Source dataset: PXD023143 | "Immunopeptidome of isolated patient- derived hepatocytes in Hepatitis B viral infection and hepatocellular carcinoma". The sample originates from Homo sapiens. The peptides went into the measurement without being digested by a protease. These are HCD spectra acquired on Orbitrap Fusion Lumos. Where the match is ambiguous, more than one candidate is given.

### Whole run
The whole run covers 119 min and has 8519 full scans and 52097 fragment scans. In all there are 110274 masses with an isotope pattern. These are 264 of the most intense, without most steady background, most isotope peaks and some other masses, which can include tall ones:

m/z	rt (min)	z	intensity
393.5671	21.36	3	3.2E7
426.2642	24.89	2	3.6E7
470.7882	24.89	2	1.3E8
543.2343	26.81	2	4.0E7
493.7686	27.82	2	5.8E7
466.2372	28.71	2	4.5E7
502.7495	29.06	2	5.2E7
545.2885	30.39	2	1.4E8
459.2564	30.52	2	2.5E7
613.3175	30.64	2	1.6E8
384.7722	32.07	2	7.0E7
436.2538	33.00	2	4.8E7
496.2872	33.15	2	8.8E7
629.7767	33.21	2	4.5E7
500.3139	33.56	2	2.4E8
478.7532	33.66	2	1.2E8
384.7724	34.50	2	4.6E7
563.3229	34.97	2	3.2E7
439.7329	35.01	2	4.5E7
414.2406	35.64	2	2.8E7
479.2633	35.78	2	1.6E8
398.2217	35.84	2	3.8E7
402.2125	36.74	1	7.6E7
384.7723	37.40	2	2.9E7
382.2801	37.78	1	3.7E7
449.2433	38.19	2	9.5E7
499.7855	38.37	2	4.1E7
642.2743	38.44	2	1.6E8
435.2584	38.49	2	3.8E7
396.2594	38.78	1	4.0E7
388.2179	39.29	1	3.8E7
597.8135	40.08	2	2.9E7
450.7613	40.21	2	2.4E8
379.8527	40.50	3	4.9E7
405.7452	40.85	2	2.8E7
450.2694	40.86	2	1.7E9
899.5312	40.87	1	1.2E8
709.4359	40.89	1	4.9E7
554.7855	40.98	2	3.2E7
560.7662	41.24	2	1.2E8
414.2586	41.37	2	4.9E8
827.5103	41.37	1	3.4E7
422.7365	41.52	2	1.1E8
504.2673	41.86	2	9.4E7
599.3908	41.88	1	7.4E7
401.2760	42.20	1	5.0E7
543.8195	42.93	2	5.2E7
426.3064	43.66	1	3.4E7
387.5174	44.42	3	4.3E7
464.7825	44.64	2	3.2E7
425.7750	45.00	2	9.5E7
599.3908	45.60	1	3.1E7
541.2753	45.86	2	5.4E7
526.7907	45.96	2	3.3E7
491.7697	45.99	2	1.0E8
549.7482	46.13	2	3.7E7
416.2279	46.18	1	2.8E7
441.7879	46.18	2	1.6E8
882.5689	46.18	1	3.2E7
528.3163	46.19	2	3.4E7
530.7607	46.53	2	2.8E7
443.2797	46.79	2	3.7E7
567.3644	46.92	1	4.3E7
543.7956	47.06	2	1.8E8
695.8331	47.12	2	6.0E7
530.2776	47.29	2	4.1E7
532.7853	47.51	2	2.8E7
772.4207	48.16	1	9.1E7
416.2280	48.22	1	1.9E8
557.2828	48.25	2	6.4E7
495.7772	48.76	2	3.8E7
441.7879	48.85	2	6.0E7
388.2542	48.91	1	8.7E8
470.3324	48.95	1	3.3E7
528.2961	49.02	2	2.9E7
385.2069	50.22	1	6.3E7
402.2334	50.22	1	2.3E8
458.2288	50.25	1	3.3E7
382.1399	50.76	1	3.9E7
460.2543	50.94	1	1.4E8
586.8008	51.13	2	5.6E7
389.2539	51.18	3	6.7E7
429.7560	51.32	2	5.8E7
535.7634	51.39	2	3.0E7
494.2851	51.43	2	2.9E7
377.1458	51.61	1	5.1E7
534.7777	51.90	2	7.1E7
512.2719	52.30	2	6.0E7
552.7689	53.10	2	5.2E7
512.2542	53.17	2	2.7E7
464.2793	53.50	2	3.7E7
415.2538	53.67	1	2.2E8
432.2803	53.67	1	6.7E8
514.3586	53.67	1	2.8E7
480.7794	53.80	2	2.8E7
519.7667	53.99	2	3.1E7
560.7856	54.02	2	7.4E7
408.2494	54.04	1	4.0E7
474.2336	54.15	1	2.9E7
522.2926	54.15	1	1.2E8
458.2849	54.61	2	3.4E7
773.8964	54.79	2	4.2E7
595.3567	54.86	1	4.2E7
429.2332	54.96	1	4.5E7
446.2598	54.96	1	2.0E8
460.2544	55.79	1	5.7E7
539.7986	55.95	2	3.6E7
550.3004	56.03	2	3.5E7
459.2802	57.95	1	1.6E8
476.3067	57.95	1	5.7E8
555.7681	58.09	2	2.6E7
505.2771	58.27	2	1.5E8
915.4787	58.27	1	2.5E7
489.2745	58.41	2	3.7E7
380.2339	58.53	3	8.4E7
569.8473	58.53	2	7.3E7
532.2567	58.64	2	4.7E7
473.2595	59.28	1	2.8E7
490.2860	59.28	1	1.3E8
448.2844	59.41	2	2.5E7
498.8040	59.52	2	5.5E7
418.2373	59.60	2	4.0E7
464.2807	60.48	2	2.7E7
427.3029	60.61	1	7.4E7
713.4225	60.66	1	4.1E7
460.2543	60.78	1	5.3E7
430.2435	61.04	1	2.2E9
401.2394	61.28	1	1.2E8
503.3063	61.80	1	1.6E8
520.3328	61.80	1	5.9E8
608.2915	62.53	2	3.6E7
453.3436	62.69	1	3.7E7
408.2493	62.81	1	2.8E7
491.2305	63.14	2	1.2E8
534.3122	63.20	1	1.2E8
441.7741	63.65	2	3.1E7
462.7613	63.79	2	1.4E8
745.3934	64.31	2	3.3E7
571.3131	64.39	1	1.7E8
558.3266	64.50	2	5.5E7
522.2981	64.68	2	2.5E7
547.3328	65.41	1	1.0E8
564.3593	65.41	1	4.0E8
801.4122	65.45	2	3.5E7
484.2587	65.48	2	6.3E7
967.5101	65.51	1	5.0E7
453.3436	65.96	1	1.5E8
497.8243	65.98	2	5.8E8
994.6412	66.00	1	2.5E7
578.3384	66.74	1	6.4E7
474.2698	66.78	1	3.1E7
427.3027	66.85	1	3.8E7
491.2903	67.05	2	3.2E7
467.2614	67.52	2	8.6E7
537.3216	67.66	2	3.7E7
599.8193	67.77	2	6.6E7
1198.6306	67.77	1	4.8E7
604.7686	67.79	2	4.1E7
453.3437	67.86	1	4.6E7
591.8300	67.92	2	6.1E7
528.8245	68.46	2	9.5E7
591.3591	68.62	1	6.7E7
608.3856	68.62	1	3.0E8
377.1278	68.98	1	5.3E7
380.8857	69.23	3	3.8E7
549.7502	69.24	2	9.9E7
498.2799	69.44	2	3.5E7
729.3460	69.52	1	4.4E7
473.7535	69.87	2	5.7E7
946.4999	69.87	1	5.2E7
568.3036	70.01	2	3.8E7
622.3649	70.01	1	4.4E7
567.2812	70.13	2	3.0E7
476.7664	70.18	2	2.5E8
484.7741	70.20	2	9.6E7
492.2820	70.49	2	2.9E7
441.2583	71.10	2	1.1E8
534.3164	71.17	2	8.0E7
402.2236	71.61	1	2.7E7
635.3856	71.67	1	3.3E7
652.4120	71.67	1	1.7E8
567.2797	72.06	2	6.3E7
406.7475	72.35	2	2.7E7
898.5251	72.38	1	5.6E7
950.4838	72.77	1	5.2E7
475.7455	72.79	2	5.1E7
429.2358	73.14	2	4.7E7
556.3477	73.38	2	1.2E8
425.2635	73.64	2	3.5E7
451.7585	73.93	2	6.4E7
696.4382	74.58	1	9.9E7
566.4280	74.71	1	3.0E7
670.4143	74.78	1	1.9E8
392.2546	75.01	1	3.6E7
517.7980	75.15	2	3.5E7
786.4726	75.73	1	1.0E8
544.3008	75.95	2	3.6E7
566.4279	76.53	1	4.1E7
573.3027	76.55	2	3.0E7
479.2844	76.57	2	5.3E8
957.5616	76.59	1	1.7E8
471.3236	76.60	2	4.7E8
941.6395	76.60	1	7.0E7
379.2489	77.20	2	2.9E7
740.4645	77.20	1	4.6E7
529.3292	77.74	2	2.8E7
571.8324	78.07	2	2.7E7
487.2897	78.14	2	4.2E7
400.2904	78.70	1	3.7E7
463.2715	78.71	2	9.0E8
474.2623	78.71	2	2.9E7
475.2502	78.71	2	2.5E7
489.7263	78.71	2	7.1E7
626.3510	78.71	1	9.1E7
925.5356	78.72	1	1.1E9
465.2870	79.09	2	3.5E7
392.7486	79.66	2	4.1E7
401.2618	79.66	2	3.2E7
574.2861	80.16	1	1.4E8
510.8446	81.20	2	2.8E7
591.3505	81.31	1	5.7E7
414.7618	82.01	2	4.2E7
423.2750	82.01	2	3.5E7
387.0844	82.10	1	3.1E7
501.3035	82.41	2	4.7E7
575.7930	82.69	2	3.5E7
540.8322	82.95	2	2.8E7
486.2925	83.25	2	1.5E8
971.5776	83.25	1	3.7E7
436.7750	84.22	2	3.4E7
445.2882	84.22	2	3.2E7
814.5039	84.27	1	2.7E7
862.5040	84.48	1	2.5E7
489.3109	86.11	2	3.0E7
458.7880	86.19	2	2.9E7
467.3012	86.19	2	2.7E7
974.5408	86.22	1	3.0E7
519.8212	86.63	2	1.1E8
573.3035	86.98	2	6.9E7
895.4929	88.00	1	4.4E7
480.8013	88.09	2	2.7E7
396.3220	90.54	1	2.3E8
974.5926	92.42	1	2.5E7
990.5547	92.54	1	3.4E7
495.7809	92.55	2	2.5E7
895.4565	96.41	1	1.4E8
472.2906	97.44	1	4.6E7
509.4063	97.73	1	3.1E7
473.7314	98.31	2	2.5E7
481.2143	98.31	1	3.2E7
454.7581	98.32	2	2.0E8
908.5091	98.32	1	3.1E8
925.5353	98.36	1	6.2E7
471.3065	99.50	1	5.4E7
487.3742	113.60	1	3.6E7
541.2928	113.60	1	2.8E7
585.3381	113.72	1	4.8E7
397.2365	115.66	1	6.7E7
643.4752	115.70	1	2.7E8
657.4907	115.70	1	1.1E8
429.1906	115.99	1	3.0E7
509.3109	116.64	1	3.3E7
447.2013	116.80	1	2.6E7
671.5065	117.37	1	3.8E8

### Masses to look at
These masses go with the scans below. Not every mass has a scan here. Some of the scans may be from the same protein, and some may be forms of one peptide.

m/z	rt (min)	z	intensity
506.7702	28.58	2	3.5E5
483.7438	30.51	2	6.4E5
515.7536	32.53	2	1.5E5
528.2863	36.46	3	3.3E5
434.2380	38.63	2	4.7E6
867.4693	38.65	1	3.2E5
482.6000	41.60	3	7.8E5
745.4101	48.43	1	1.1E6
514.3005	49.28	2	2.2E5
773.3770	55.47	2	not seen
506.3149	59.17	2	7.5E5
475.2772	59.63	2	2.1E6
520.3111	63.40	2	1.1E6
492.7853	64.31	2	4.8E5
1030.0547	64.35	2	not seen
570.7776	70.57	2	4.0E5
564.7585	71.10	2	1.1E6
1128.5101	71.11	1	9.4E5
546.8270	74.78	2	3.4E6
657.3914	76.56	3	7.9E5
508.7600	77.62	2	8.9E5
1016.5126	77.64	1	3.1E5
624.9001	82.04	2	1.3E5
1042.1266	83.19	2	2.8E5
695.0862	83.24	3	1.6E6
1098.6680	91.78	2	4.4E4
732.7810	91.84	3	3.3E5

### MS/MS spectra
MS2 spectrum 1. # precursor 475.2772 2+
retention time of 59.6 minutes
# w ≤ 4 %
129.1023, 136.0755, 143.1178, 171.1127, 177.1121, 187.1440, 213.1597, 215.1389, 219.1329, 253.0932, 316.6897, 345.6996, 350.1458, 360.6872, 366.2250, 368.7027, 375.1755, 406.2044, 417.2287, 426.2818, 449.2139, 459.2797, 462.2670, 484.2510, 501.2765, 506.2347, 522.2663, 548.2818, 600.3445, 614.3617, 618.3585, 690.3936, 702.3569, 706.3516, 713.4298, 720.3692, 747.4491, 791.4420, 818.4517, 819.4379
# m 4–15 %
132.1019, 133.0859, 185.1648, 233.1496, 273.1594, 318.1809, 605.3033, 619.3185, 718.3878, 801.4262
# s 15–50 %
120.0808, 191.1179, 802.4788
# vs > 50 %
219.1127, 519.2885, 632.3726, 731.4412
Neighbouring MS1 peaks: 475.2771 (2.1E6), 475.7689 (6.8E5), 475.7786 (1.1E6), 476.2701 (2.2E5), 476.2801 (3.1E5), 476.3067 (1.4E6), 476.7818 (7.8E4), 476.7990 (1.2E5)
Peak identities: immonium F (120.0808); y(1) (132.1019); int AV-CO (143.1178); int AV (171.1127); int VI-CO (185.1648); a(2) (191.1179); int VI (213.1597); b(2) (219.1127); y(2) (219.1329); y(6) 2+ (316.6897); b(3) (318.1809); y(7) 2+ (366.2250); int VIGR (426.2818); y(4) (462.2670); y(5)-H2O (501.2765); y(5) (519.2885); y(6)-H2O (614.3617); y(6) (632.3726); y(7)-H2O (713.4298); y(7) (731.4412); b(8)-NH3 (801.4262); y(8) (802.4788); b(8) (818.4517)
Top hit: FAVIGRSSL - 99%

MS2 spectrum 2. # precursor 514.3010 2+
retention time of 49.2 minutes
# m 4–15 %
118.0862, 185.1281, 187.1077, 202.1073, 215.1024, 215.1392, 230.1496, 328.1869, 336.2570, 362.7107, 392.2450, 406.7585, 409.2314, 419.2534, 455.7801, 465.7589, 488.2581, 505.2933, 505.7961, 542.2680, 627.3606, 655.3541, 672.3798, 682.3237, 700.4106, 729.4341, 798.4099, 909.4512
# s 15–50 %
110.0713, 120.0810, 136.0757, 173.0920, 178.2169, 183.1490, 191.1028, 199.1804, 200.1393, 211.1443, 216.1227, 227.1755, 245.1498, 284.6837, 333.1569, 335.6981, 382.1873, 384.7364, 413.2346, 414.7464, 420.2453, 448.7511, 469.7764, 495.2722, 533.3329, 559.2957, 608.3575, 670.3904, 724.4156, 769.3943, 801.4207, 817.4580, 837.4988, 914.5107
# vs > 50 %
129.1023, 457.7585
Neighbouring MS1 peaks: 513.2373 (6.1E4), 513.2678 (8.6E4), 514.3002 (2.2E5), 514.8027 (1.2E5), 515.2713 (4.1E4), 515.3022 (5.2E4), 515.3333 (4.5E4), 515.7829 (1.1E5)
Peak identities: immonium H (110.0713); immonium F (120.0810); y(2)-H2O (173.0920); a(2) (183.1490); y(2) (191.1028); b(2) (211.1443); int IT (215.1392); int TK (230.1496); y(6) 2+ (335.6981); int PFH (382.1873); y(7) 2+ (409.2314); b(7) 2+ (419.2534); y(4) (420.2453); y(8)-H2O 2+ (448.7511); y(8) 2+ (457.7585); b(8) 2+ (469.7764); b(4) (495.2722); precursor-H2O 2+ (505.2933); precursor-H2O 2+ 13C (505.7961); y(5) (533.3329); b(5) (608.3575); y(6) (670.3904); int PFHITK (724.4156); y(7) (817.4580); b(7) (837.4988); y(8) (914.5107)
Top hit: LPFHITKTA - 99%

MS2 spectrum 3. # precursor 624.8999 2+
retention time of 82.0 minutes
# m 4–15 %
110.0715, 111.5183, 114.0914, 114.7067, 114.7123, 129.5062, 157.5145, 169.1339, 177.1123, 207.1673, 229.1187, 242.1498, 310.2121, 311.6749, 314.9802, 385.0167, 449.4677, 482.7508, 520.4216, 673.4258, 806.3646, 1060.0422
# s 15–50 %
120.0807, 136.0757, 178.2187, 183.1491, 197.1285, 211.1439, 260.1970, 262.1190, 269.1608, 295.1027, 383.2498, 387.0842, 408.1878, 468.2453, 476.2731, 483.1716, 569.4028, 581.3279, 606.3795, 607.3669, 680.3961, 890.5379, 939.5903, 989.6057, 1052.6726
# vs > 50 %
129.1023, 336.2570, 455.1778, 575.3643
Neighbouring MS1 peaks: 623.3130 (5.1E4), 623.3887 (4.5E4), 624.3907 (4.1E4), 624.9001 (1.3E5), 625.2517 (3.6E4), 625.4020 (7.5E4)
Peak identities: y(1)-H2O (114.0914); a(2) (169.1339); b(2) (197.1285); y(2) (260.1970); b(3) (310.2121); int PIEQ (468.2453); y(5) (569.4028); y(10) 2+ (575.3643); int PIEQI (581.3279); b(6) (680.3961); b(8) (890.5379); y(8) (939.5903); b(9) (989.6057); y(9) (1052.6726)
Top hit: VPIEQIPLVKL - 99%

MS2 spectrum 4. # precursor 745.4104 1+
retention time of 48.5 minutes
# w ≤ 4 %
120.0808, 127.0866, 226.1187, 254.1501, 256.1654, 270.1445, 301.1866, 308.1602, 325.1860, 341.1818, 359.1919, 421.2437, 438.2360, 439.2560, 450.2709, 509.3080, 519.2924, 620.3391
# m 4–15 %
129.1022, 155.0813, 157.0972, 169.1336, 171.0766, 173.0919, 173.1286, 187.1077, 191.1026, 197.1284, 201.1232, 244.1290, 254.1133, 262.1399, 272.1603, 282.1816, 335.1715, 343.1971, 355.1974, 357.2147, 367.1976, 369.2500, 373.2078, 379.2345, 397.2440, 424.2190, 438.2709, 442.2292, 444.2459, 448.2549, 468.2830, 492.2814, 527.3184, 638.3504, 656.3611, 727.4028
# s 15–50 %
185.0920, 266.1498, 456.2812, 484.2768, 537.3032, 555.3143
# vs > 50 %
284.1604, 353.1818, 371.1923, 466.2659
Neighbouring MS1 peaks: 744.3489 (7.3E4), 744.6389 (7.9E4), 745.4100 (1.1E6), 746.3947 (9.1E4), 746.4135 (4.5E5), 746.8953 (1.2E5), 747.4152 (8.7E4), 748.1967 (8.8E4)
Peak identities: a(2) (157.0972); int PV-CO (169.1336); y(2)-H2O (173.0919); int SI-CO (173.1286); b(2) (185.0920); int VS (187.1077); y(2) (191.1026); int PV (197.1284); int SI (201.1232); y(3)-H2O (244.1290); int SIA-H2O (254.1501); a(3) (256.1654); y(3) (262.1399); int SIA (272.1603); b(3) (284.1604); a(4) (343.1971); b(4)-H2O (353.1818); y(4)-H2O (357.2147); b(4) (371.1923); int SIAT (373.2078); int PVSI (397.2440); y(5)-H2O (444.2459); a(5) (456.2812); b(5)-H2O (466.2659); int PVSIA (468.2830); b(5) (484.2768); a(6) (527.3184); b(6)-H2O (537.3032); b(6) (555.3143); b(7)-H2O (638.3504); b(7) (656.3611); precursor-H2O (727.4028)
Top hit: SPVSIATA - 95%

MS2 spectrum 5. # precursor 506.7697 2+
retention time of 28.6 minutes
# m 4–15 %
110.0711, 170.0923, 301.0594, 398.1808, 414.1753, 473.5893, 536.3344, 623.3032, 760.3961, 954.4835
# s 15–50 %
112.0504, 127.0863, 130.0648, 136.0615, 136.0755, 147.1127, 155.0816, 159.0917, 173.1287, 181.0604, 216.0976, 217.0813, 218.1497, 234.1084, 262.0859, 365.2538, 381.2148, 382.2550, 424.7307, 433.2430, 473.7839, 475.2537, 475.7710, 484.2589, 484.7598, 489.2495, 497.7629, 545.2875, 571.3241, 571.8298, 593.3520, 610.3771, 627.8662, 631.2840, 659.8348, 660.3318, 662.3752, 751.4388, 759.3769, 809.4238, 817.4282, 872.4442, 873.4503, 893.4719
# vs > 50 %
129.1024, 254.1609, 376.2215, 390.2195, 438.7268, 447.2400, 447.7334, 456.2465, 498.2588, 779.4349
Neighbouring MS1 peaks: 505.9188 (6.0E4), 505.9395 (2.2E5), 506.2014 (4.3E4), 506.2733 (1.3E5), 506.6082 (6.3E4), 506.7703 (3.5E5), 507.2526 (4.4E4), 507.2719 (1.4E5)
Peak identities: immonium W (159.0917); y(2)-H2O (216.0976); y(2)-NH3 (217.0813); y(2) (234.1084); b(2) (254.1609); b(7)-H2O 2+ (381.2148); b(3) (382.2550); b(7) 2+ (390.2195); int PGGW (398.1808); b(8)-NH3 2+ (438.7268); b(8) 2+ (447.2400); precursor-H2O 2+ (497.7629); precursor-NH3 2+ (498.2588); b(5) (536.3344); b(6) (593.3520); y(6) (631.2840); a(7) (751.4388); y(7) (759.3769); b(7) (779.4349); b(8) (893.4719)
Top hit: RPKPGGWNT - 99%

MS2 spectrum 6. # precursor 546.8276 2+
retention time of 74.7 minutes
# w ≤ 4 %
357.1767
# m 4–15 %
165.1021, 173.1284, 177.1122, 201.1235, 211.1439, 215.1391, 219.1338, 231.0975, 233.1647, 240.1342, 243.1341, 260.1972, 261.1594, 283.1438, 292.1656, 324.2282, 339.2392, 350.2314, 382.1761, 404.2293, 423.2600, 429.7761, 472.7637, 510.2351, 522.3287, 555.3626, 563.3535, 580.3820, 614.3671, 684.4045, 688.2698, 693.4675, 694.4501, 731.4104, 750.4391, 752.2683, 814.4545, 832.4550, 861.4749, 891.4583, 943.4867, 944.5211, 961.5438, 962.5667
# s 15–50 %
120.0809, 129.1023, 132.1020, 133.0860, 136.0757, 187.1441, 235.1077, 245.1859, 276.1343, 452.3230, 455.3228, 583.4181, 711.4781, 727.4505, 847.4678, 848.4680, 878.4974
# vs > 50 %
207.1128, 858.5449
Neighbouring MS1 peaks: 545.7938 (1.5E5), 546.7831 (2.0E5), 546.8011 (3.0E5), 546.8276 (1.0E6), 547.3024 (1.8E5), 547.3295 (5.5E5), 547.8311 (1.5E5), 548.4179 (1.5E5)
Peak identities: immonium F (120.0809); y(1) (132.1020); immonium Y (136.0757); a(2) (207.1128); int PL (211.1439); b(2) (235.1077); y(2) (245.1859); int FQ (276.1343); int PLL (324.2282); int KPL (339.2392); b(3) (382.1761); int FQK (404.2293); y(7) 2+ (429.7761); int KPLL (452.3230); y(4) (455.3228); b(8)-NH3 2+ (472.7637); b(4) (510.2351); y(5) (583.4181); y(6)-NH3 (694.4501); y(6) (711.4781); b(7) (848.4680); y(7) (858.5449); b(8)-NH3 (944.5211); b(8) (961.5438)
Top hit: AYFQKPLLL - 99%

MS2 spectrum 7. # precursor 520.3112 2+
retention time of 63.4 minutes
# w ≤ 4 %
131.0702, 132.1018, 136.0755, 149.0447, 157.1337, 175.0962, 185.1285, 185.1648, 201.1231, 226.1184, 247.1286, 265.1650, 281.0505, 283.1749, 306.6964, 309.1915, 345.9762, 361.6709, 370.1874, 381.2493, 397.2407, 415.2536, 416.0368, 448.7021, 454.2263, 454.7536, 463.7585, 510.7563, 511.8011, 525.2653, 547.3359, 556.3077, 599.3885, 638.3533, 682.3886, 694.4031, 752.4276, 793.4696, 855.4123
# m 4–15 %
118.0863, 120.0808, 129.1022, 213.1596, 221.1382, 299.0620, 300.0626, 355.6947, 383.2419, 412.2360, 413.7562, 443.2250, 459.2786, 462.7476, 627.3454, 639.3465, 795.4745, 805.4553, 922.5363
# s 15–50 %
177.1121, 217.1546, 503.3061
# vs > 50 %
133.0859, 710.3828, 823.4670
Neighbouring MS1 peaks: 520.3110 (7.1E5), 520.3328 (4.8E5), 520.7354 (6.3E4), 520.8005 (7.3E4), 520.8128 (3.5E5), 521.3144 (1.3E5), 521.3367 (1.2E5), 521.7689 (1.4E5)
Peak identities: y(1) (118.0863); int AL-CO (157.1337); int AL (185.1285); int LV-CO (185.1648); int LV (213.1596); y(2) (217.1546); b(8) 2+ (355.6947); int PVAL (381.2493); b(9) 2+ (412.2360); b(5) (443.2250); precursor-NH3 2+ (511.8011); b(7) (639.3465); a(8) (682.3886); b(8) (710.3828); a(9) (795.4745); b(9)-H2O (805.4553); b(9) (823.4670); b(10) (922.5363)
Top hit: GKADAPVALVV - 99%

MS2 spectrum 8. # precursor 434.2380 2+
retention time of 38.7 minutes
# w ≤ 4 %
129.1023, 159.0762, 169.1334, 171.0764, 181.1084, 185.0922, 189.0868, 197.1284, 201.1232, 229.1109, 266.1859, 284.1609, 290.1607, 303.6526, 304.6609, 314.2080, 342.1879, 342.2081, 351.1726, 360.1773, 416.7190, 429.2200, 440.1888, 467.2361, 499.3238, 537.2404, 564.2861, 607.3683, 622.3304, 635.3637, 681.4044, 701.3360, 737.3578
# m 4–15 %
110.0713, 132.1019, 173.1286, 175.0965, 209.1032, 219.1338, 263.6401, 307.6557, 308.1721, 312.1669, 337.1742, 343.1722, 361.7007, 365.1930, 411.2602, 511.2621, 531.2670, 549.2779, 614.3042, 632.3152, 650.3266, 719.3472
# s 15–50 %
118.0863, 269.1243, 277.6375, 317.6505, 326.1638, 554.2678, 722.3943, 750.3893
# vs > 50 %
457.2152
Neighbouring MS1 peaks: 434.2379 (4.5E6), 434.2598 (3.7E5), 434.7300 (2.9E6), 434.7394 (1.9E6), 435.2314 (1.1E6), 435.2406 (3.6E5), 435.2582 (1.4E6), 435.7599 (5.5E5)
Peak identities: y(1) (118.0863); a(2) (159.0762); int PV-CO (169.1334); int PV (197.1284); b(4) 2+ (229.1109); b(5)-NH3 2+ (269.1243); b(5) 2+ (277.6375); y(3) (314.2080); b(6)-NH3 2+ (317.6505); b(6) 2+ (326.1638); int ARN (342.1879); b(3) (343.1722); y(4) (411.2602); a(4) (429.2200); b(4)-NH3 (440.1888); b(4) (457.2152); b(5)-NH3 (537.2404); b(5) (554.2678); y(6) (681.4044); a(7) (722.3943); b(7) (750.3893)
Top hit: DARNPPVV - 99%

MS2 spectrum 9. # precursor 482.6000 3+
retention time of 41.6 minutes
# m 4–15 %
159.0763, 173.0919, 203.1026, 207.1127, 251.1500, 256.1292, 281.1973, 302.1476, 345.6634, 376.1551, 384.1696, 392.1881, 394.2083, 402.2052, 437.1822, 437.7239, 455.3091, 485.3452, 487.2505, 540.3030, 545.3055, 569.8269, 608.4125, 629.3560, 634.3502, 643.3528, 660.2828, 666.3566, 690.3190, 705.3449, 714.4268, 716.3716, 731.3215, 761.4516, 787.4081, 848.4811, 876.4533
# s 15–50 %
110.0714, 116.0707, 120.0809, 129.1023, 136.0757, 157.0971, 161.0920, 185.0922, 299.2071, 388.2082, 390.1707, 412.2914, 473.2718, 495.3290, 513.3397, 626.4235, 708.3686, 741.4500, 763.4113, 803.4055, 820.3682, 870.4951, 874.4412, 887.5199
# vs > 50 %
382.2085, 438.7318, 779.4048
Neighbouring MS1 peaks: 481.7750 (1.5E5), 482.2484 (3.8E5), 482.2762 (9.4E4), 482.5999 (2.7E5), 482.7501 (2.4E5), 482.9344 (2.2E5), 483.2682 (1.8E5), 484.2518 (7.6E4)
Peak identities: y(2) (161.0920); b(3)-H2O (281.1973); b(3) (299.2071); b(4) (412.2914); a(5) (485.3452); b(5)-H2O (495.3290); b(5) (513.3397); b(11)-H2O 2+ (569.8269); b(6)-H2O (608.4125); b(6) (626.4235); b(12)-H2O 2+ (634.3502); b(12) 2+ (643.3528); y(7) (705.3449); b(7) (741.4500); y(8) (820.3682); b(8) (870.4951)
Top hit: KAVLTIDEKGTEAA - 99%

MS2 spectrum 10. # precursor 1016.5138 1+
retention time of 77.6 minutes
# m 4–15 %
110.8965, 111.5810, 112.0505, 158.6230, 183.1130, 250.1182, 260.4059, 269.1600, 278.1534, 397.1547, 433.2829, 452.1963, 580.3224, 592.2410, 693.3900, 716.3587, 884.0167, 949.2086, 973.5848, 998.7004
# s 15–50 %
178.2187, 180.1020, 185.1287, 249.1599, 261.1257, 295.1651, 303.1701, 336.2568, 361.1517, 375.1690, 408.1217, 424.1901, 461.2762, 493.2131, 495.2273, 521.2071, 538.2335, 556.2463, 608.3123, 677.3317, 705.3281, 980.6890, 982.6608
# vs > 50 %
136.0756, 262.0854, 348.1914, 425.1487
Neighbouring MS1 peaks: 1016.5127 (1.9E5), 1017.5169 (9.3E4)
Peak identities: immonium Y (136.0756); b(2) (185.1287); y(2) (295.1651); b(3) (348.1914); int IM(+15.99)N (375.1690); int YIM(+15.99) (424.1901); int M(+15.99)NY (425.1487); a(4) (433.2829); b(4) (461.2762); int AYIM(+15.99) (495.2273); y(4)-H2O (538.2335); y(4) (556.2463); b(5) (608.3123); b(6)-NH3 (705.3281)
Top hit: LAYIM(+15.99)NYI - 95%

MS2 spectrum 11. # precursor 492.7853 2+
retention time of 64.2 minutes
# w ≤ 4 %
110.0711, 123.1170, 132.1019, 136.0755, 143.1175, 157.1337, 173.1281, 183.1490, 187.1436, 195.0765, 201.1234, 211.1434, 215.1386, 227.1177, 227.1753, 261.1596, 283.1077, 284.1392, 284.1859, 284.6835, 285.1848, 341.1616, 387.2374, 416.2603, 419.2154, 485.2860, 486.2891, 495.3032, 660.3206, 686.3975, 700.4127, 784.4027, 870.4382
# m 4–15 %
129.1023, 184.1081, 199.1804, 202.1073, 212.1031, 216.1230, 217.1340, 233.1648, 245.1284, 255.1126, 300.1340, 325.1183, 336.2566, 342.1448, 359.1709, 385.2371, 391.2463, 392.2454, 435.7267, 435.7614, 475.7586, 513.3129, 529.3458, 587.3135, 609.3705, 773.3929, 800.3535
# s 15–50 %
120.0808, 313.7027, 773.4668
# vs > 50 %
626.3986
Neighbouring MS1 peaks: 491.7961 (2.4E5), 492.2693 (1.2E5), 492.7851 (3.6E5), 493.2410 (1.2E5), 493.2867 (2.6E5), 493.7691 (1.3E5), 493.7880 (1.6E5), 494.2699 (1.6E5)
Peak identities: immonium F (120.0808); y(1) (132.1019); int PL-CO (183.1490); a(2) (184.1081); b(2)-NH3 (195.0765); int PL (211.1434); b(2) (212.1031); int PF-CO (217.1340); int PF (245.1284); y(5) 2+ (313.7027); b(3)-H2O (341.1616); b(3)-NH3 (342.1448); b(3) (359.1709); y(6) 2+ (387.2374); y(3) (416.2603); y(7) 2+ (435.7614); int PLRQ (495.3032); y(4) (529.3458); y(5)-NH3 (609.3705); y(5) (626.3986); y(6) (773.4668)
Top hit: NPFPLRQI - 99%

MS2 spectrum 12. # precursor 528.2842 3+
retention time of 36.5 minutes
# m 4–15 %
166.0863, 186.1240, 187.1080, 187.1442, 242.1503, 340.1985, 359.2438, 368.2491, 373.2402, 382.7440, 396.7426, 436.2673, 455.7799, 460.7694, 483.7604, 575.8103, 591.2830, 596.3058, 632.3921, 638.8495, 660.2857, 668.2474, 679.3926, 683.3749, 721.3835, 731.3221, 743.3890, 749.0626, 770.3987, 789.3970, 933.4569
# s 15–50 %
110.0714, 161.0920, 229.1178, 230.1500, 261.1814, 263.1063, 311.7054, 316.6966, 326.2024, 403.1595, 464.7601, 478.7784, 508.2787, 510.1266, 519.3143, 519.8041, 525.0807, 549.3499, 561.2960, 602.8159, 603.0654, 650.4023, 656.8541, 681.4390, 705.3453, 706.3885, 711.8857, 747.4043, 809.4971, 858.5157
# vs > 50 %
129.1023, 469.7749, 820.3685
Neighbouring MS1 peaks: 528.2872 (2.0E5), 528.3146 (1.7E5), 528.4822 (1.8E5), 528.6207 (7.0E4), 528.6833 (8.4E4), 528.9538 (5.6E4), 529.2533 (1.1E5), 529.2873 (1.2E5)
Relative to scan 9, this peptide measures about 137.05 Da heavier. Recurring here: that scan's y(2), y(7) and y(8). Moved by the same mass, divided by the ion's charge: scan 9's b(3) to 436.2673 (b(4) here), b(4) to 549.3499 (b(5) here), b(5) to 650.4023 (b(6) here), b(12) 2+ to 711.8857 (b(13) 2+ here).
Peak identities: immonium H (110.0714); y(2) (161.0920); b(6)-H2O 2+ (316.6966); b(7)-H2O 2+ (373.2402); b(4) (436.2673); b(5) (549.3499); b(6)-H2O (632.3921); b(12)-NH3 2+ (638.8495); b(6) (650.4023); y(7) (705.3453); b(13) 2+ (711.8857); b(14) 2+ (747.4043); y(8) (820.3685); y(9) (933.4569)
Top hit: HKAVLTIDEKGTEAA - 95%

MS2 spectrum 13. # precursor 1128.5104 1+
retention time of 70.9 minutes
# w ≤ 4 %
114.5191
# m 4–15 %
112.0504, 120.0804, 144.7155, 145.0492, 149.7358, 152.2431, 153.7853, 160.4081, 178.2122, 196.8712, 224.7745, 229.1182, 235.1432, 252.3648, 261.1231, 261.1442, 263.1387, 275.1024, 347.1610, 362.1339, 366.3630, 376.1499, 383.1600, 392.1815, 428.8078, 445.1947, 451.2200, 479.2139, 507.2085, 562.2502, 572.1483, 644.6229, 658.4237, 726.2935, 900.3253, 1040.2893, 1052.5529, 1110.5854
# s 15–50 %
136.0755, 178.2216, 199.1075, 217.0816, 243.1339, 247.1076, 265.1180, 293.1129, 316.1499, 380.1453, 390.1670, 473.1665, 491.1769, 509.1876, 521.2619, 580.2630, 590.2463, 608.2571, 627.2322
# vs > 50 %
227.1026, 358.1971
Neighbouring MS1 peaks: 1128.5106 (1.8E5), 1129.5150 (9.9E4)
Peak identities: immonium Y (136.0755); y(2)-H2O (243.1339); y(2) (261.1442); a(2) (265.1180); b(2) (293.1129); int TDV (316.1499); y(3) (358.1971); int YTD-H2O (362.1339); int YTD (380.1453); int YPE (390.1670); int YTDV (479.2139); b(4)-H2O (491.1769); b(4) (509.1876); y(4) (521.2619); a(5) (580.2630); b(5)-H2O (590.2463); b(5) (608.2571)
Top hit: EYTDVYPEI - 99%

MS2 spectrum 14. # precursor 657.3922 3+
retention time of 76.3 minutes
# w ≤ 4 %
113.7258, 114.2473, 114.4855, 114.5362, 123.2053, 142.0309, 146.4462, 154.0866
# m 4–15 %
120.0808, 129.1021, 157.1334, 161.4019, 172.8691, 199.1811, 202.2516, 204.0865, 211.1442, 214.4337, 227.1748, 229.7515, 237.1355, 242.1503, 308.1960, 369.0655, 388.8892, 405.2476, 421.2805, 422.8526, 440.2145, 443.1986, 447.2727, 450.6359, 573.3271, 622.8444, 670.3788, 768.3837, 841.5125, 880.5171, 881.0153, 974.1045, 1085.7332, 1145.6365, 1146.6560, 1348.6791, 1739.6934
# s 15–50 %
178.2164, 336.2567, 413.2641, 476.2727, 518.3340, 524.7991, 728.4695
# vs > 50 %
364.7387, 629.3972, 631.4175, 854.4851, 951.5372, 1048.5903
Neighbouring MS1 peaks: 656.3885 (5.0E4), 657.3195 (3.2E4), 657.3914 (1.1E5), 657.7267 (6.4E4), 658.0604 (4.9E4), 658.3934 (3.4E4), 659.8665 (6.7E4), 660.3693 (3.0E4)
Peak identities: int LL-CO (199.1811); b(2) (211.1442); int LL (227.1748); b(3) (308.1960); b(4) (405.2476); int PPLL (421.2805); y(10) 2+ (476.2727); b(5) (518.3340); y(11) 2+ (524.7991); y(12) 2+ (573.3271); b(6) (631.4175); y(14) 2+ (670.3788); b(7) (728.4695); y(9) (854.4851); y(18) 2+ (880.5171); y(18) 2+ 13C (881.0153); y(10) (951.5372); y(11) (1048.5903); y(12) (1145.6365)
Top hit: LPPPLLPPPPPPANARLAAA - 98%

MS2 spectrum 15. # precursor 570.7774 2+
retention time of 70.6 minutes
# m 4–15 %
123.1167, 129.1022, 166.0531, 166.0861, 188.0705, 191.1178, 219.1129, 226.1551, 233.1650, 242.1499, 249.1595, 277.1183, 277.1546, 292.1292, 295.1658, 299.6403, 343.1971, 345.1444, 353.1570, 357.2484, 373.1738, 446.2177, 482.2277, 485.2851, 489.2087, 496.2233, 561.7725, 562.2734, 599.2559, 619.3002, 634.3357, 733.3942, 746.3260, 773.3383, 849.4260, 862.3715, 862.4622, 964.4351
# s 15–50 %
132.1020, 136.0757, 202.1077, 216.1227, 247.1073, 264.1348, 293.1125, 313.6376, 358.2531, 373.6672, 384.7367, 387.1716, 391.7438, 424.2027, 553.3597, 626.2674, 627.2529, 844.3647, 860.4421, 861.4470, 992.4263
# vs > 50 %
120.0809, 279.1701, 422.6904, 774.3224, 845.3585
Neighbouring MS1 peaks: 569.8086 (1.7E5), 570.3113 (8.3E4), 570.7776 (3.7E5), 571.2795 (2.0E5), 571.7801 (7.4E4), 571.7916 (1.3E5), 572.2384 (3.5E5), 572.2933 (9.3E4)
Peak identities: immonium F (120.0809); y(1) (132.1020); immonium Y (136.0757); int FA-CO (191.1178); int FA (219.1129); a(2) (264.1348); y(2) (279.1701); b(2) (292.1292); b(5)-H2O 2+ (313.6376); int SQH (353.1570); b(6)-H2O 2+ (387.1716); b(7)-H2O 2+ (422.6904); b(4)-H2O (489.2087); b(8)-H2O 2+ (496.2233); precursor-H2O 2+ (561.7725); precursor-H2O 2+ 13C (562.2734); b(5)-H2O (626.2674); b(5)-NH3 (627.2529); y(5) (634.3357); b(6)-H2O (773.3383); b(6)-NH3 (774.3224); b(7)-NH3 (845.3585); y(7) (849.4260); b(8)-NH3 (992.4263)
Top hit: QYSQHFAFI - 98%

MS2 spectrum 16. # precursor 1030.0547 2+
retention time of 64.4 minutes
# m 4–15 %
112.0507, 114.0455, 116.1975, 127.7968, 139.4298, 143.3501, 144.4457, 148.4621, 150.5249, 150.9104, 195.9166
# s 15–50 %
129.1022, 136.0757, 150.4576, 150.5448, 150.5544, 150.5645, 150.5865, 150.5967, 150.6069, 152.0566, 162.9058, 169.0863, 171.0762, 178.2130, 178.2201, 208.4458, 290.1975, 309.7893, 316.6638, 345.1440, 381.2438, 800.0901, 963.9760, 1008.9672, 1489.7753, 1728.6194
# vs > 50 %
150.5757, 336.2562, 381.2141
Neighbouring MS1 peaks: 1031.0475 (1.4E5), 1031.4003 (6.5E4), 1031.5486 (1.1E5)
Peak identities: nothing assigned
Top hit: no reliable match

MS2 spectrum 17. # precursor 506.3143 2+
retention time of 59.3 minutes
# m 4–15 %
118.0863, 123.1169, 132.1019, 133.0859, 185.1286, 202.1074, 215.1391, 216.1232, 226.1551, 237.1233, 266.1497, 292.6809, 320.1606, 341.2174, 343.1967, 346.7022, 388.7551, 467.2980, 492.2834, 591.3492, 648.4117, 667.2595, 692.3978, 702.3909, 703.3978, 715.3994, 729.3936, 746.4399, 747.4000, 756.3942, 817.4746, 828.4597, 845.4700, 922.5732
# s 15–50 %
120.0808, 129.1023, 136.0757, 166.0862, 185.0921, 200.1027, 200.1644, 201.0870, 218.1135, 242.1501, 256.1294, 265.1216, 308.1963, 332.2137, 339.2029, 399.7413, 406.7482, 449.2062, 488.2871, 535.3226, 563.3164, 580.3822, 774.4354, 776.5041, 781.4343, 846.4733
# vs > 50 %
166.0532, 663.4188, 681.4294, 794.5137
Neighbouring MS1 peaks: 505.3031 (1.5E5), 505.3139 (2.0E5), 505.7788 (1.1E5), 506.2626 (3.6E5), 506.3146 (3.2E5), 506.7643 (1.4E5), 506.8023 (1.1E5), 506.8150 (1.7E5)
Peak identities: y(2)-H2O (200.1027); y(2)-NH3 (201.0870); y(2) (218.1135); b(2) (226.1551); b(6)-H2O 2+ (332.2137); int PLQ (339.2029); b(6) 2+ (341.2174); int QLT (343.1967); b(7)-H2O 2+ (388.7551); b(4) (467.2980); b(5) (580.3822); b(6)-H2O (663.4188); b(6) (681.4294); b(7)-H2O (776.5041); b(7) (794.5137); b(8) (922.5732)
Top hit: KPLQLTLQA - 99%

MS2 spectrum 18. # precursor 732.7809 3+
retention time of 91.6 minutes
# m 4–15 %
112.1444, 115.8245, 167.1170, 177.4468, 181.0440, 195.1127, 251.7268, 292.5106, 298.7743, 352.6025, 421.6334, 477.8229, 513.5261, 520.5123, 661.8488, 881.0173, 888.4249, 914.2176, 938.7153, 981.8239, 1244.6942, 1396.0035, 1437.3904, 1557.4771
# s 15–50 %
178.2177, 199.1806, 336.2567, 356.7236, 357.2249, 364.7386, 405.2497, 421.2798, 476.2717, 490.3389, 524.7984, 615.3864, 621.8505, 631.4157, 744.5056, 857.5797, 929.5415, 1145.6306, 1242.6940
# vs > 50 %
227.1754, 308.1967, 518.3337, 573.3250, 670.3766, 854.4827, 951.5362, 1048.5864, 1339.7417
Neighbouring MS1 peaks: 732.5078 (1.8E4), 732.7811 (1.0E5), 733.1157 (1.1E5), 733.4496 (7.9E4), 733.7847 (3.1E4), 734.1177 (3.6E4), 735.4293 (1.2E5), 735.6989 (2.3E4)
Against scan 14, this peptide measures about 226.17 Da heavier. The peaks in common include that scan's y(9), y(10), y(10) 2+, y(11), y(11) 2+, y(12), y(12) 2+ and y(14) 2+. Moved by the same mass: scan 14's b(4) to 631.4157 (b(6) here), b(5) to 744.5056 (b(7) here), b(6) to 857.5797 (b(8) here).
Peak identities: int PP-CO (167.1170); int PP (195.1127); a(2) (199.1806); b(2) (227.1754); int LPP (308.1967); int LPPP (405.2497); int LLPP (421.2798); y(10) 2+ (476.2717); int PPPLL (518.3337); y(11) 2+ (524.7984); y(12) 2+ (573.3250); int PPPLLP (615.3864); y(13) 2+ (621.8505); b(6) (631.4157); y(14) 2+ (670.3766); b(7) (744.5056); y(9) (854.4827); b(8) (857.5797); y(10) (951.5362); y(11) (1048.5864); y(12) (1145.6306); y(13) (1242.6940); y(14) (1339.7417)
Top hit: LLLPPPLLPPPPPPANARLAAA - 90%

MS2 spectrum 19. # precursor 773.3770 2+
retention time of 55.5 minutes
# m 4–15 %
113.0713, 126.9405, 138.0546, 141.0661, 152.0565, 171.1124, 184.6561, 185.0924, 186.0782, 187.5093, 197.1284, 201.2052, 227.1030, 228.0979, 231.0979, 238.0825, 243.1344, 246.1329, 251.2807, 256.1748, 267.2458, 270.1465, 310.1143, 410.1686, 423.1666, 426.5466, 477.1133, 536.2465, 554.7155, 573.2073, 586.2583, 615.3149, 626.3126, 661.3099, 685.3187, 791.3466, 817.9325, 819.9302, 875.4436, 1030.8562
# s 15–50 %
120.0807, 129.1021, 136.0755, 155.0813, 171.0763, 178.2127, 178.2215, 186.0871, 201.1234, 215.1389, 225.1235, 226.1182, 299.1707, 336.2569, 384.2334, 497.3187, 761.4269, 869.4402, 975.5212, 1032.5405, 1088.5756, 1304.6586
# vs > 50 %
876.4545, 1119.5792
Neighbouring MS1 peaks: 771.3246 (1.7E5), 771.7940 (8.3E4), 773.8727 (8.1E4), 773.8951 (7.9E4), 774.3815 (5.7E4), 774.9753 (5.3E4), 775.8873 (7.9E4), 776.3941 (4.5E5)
Peak identities: nothing assigned
Top hit: unknown

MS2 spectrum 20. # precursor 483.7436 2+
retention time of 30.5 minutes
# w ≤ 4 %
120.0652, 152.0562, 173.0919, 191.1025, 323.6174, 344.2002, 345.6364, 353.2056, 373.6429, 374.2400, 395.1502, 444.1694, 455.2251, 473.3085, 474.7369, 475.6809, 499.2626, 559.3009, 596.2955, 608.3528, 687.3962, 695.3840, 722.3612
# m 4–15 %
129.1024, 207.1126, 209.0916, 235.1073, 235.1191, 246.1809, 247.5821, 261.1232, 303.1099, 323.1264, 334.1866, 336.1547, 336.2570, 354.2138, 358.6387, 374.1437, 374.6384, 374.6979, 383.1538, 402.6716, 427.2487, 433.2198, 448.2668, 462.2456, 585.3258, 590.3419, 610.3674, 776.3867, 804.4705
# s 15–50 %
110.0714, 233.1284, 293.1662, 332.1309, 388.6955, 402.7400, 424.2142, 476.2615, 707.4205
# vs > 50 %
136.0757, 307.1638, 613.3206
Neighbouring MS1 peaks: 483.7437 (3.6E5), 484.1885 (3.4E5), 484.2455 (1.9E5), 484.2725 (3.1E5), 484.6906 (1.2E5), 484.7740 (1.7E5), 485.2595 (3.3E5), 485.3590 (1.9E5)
Peak identities: immonium H (110.0714); y(1) (120.0652); immonium Y (136.0757); y(2)-H2O (173.0919); y(2) (191.1025); int YA-CO (207.1126); int YA (235.1073); b(5) 2+ (307.1638); y(3)-H2O (336.1547); b(6) 2+ (388.6955); b(7) 2+ (424.2142); a(4) (448.2668); precursor-H2O 2+ (474.7369); b(4) (476.2615); a(5) (585.3258); b(5)-NH3 (596.2955); b(5) (613.3206); b(6) (776.3867)
Top hit: RTFAHYAT - 95%
Apparently also in the isolation window: YPPHVQKV, 2+, precursor 484.27. Ions: y(2) (246.1809); b(2) (261.1232); y(3) (374.2400); y(4) (473.3085); y(5) (610.3674); y(6) (707.4205); b(6) (722.3612); y(7) (804.4705)

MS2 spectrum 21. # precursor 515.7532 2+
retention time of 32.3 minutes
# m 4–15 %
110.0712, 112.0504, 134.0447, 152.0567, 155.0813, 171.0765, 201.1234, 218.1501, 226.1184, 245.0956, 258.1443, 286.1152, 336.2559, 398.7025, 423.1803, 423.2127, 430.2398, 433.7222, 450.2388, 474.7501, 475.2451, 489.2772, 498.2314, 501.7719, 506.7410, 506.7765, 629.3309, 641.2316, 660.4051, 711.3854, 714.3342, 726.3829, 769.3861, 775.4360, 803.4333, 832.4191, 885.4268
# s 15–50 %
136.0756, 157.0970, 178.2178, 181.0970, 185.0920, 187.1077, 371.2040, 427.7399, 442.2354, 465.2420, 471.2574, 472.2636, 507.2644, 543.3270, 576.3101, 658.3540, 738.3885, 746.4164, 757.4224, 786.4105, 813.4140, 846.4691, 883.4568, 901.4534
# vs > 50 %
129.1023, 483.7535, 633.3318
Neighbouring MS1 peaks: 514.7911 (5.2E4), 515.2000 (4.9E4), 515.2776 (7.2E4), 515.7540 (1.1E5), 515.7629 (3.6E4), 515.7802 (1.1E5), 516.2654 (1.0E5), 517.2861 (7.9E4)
Peak identities: b(2)-CH4SO (181.0970); y(2) (187.1077); b(2) (245.0956); y(4) (430.2398); y(8)-NH3 2+ (433.7222); y(8) 2+ (442.2354); precursor-CH4SO 2+ (483.7535); y(5) (543.3270); y(6) (658.3540); y(7)-NH3 (769.3861); y(7) (786.4105); y(8) (883.4568)
Top hit: M(+15.99)PQDLRSPA - 99%

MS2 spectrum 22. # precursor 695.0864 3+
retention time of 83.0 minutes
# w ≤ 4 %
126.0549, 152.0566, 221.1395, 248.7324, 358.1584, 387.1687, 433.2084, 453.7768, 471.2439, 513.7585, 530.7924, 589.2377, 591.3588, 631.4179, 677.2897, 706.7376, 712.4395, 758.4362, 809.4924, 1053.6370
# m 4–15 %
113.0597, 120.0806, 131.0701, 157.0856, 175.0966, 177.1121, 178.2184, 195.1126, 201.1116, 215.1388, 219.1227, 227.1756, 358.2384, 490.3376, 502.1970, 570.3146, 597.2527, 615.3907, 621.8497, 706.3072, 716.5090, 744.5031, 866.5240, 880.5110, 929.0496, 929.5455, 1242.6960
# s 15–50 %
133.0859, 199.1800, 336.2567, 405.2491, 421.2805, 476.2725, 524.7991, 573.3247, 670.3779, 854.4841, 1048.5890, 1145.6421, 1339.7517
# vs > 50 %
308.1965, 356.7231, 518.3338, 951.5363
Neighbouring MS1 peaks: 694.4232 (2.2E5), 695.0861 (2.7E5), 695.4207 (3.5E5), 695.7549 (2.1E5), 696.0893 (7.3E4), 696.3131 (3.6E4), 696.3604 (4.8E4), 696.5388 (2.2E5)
Relative to scan 14, this peptide measures about 113.08 Da heavier. Shared peaks include that scan's y(10), y(10) 2+, y(11), y(11) 2+, y(12), y(12) 2+, y(14) 2+ and y(18) 2+. Shifted by that mass: scan 14's b(3) to 421.2805 (b(4) here), b(4) to 518.3338 (b(5) here), b(5) to 631.4179 (b(6) here), b(6) to 744.5031 (b(7) here).
Peak identities: int PP (195.1126); a(2) (199.1800); b(2) (227.1756); int LPP (308.1965); int LPPP (405.2491); b(4) (421.2805); y(10) 2+ (476.2725); a(5) (490.3376); b(5) (518.3338); y(11) 2+ (524.7991); y(12) 2+ (573.3247); int PPPLLP (615.3907); y(13) 2+ (621.8497); b(6) (631.4179); y(14) 2+ (670.3779); a(7) (716.5090); b(7) (744.5031); y(9) (854.4841); y(18) 2+ (880.5110); y(19) 2+ (929.0496); y(19) 2+ 13C (929.5455); y(10) (951.5363); y(11) (1048.5890); y(12) (1145.6421); y(13) (1242.6960); y(14) (1339.7517)
Top hit: LLPPPLLPPPPPPANARLAAA - 99%

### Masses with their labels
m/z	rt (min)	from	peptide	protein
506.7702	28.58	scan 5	RPKPGGWNT	PRNP
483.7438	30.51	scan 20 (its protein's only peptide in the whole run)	RTFAHYAT	FCN3 (rests on one peptide)
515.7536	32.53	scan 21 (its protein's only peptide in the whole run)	M(+15.99)PQDLRSPA	SGTA (rests on one peptide)
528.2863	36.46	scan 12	HKAVLTIDEKGTEAA	SERPINA1
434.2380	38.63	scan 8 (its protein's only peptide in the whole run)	DARNPPVV	EPHX2 (rests on one peptide)
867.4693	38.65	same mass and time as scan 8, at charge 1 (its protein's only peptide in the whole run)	DARNPPVV	EPHX2 (rests on one peptide)
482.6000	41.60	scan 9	KAVLTIDEKGTEAA	SERPINA1
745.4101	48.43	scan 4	SPVSIATA	SERPINA1
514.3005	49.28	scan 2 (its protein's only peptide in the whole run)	LPFHITKTA	P2RY6 (rests on one peptide)
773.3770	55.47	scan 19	unknown	-
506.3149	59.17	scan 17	KPLQLTLQA	ZZEF1
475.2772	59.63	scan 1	FAVIGRSSL	ABCC3
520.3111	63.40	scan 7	GKADAPVALVV	ELAC2
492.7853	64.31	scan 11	NPFPLRQI	TBC1D2B
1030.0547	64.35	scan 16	unknown	-
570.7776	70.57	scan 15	QYSQHFAFI	ZZEF1
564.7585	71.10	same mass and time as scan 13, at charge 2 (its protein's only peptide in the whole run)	EYTDVYPEI	MAGED1 (or a close relative) (rests on one peptide)
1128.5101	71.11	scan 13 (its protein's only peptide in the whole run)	EYTDVYPEI	MAGED1 (or a close relative) (rests on one peptide)
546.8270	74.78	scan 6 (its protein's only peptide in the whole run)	AYFQKPLLL	AGXT2 (rests on one peptide)
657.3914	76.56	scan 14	LPPPLLPPPPPPANARLAAA	ADAMTS2
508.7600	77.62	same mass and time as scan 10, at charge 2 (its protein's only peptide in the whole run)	LAYIM(+15.99)NYI	CCDC47 (rests on one peptide)
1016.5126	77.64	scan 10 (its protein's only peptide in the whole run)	LAYIM(+15.99)NYI	CCDC47 (rests on one peptide)
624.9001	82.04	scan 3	VPIEQIPLVKL	DTWD1
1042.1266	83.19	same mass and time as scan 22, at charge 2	LLPPPLLPPPPPPANARLAAA	ADAMTS2
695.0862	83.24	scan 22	LLPPPLLPPPPPPANARLAAA	ADAMTS2
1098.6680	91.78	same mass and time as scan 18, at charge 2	LLLPPPLLPPPPPPANARLAAA	ADAMTS2
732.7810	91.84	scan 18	LLLPPPLLPPPPPPANARLAAA	ADAMTS2

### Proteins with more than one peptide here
- Scans 4, 9 and 12: 3 peptides of Alpha-1-antitrypsin (SERPINA1, P01009). These scans cover residues 77-84 and 358-372 of its 418 residues.
- Scans 14, 18 and 22: 3 peptides of A disintegrin and metalloproteinase with thrombospondin motifs 2 (ADAMTS2, O95450). These scans cover residues 21-42 of its 1211 residues.
- Scans 15 and 17: 2 peptides of Zinc finger ZZ-type and EF-hand domain-containing protein 1 (ZZEF1, O43149). These scans cover residues 526-534 and 2321-2329 of its 2961 residues.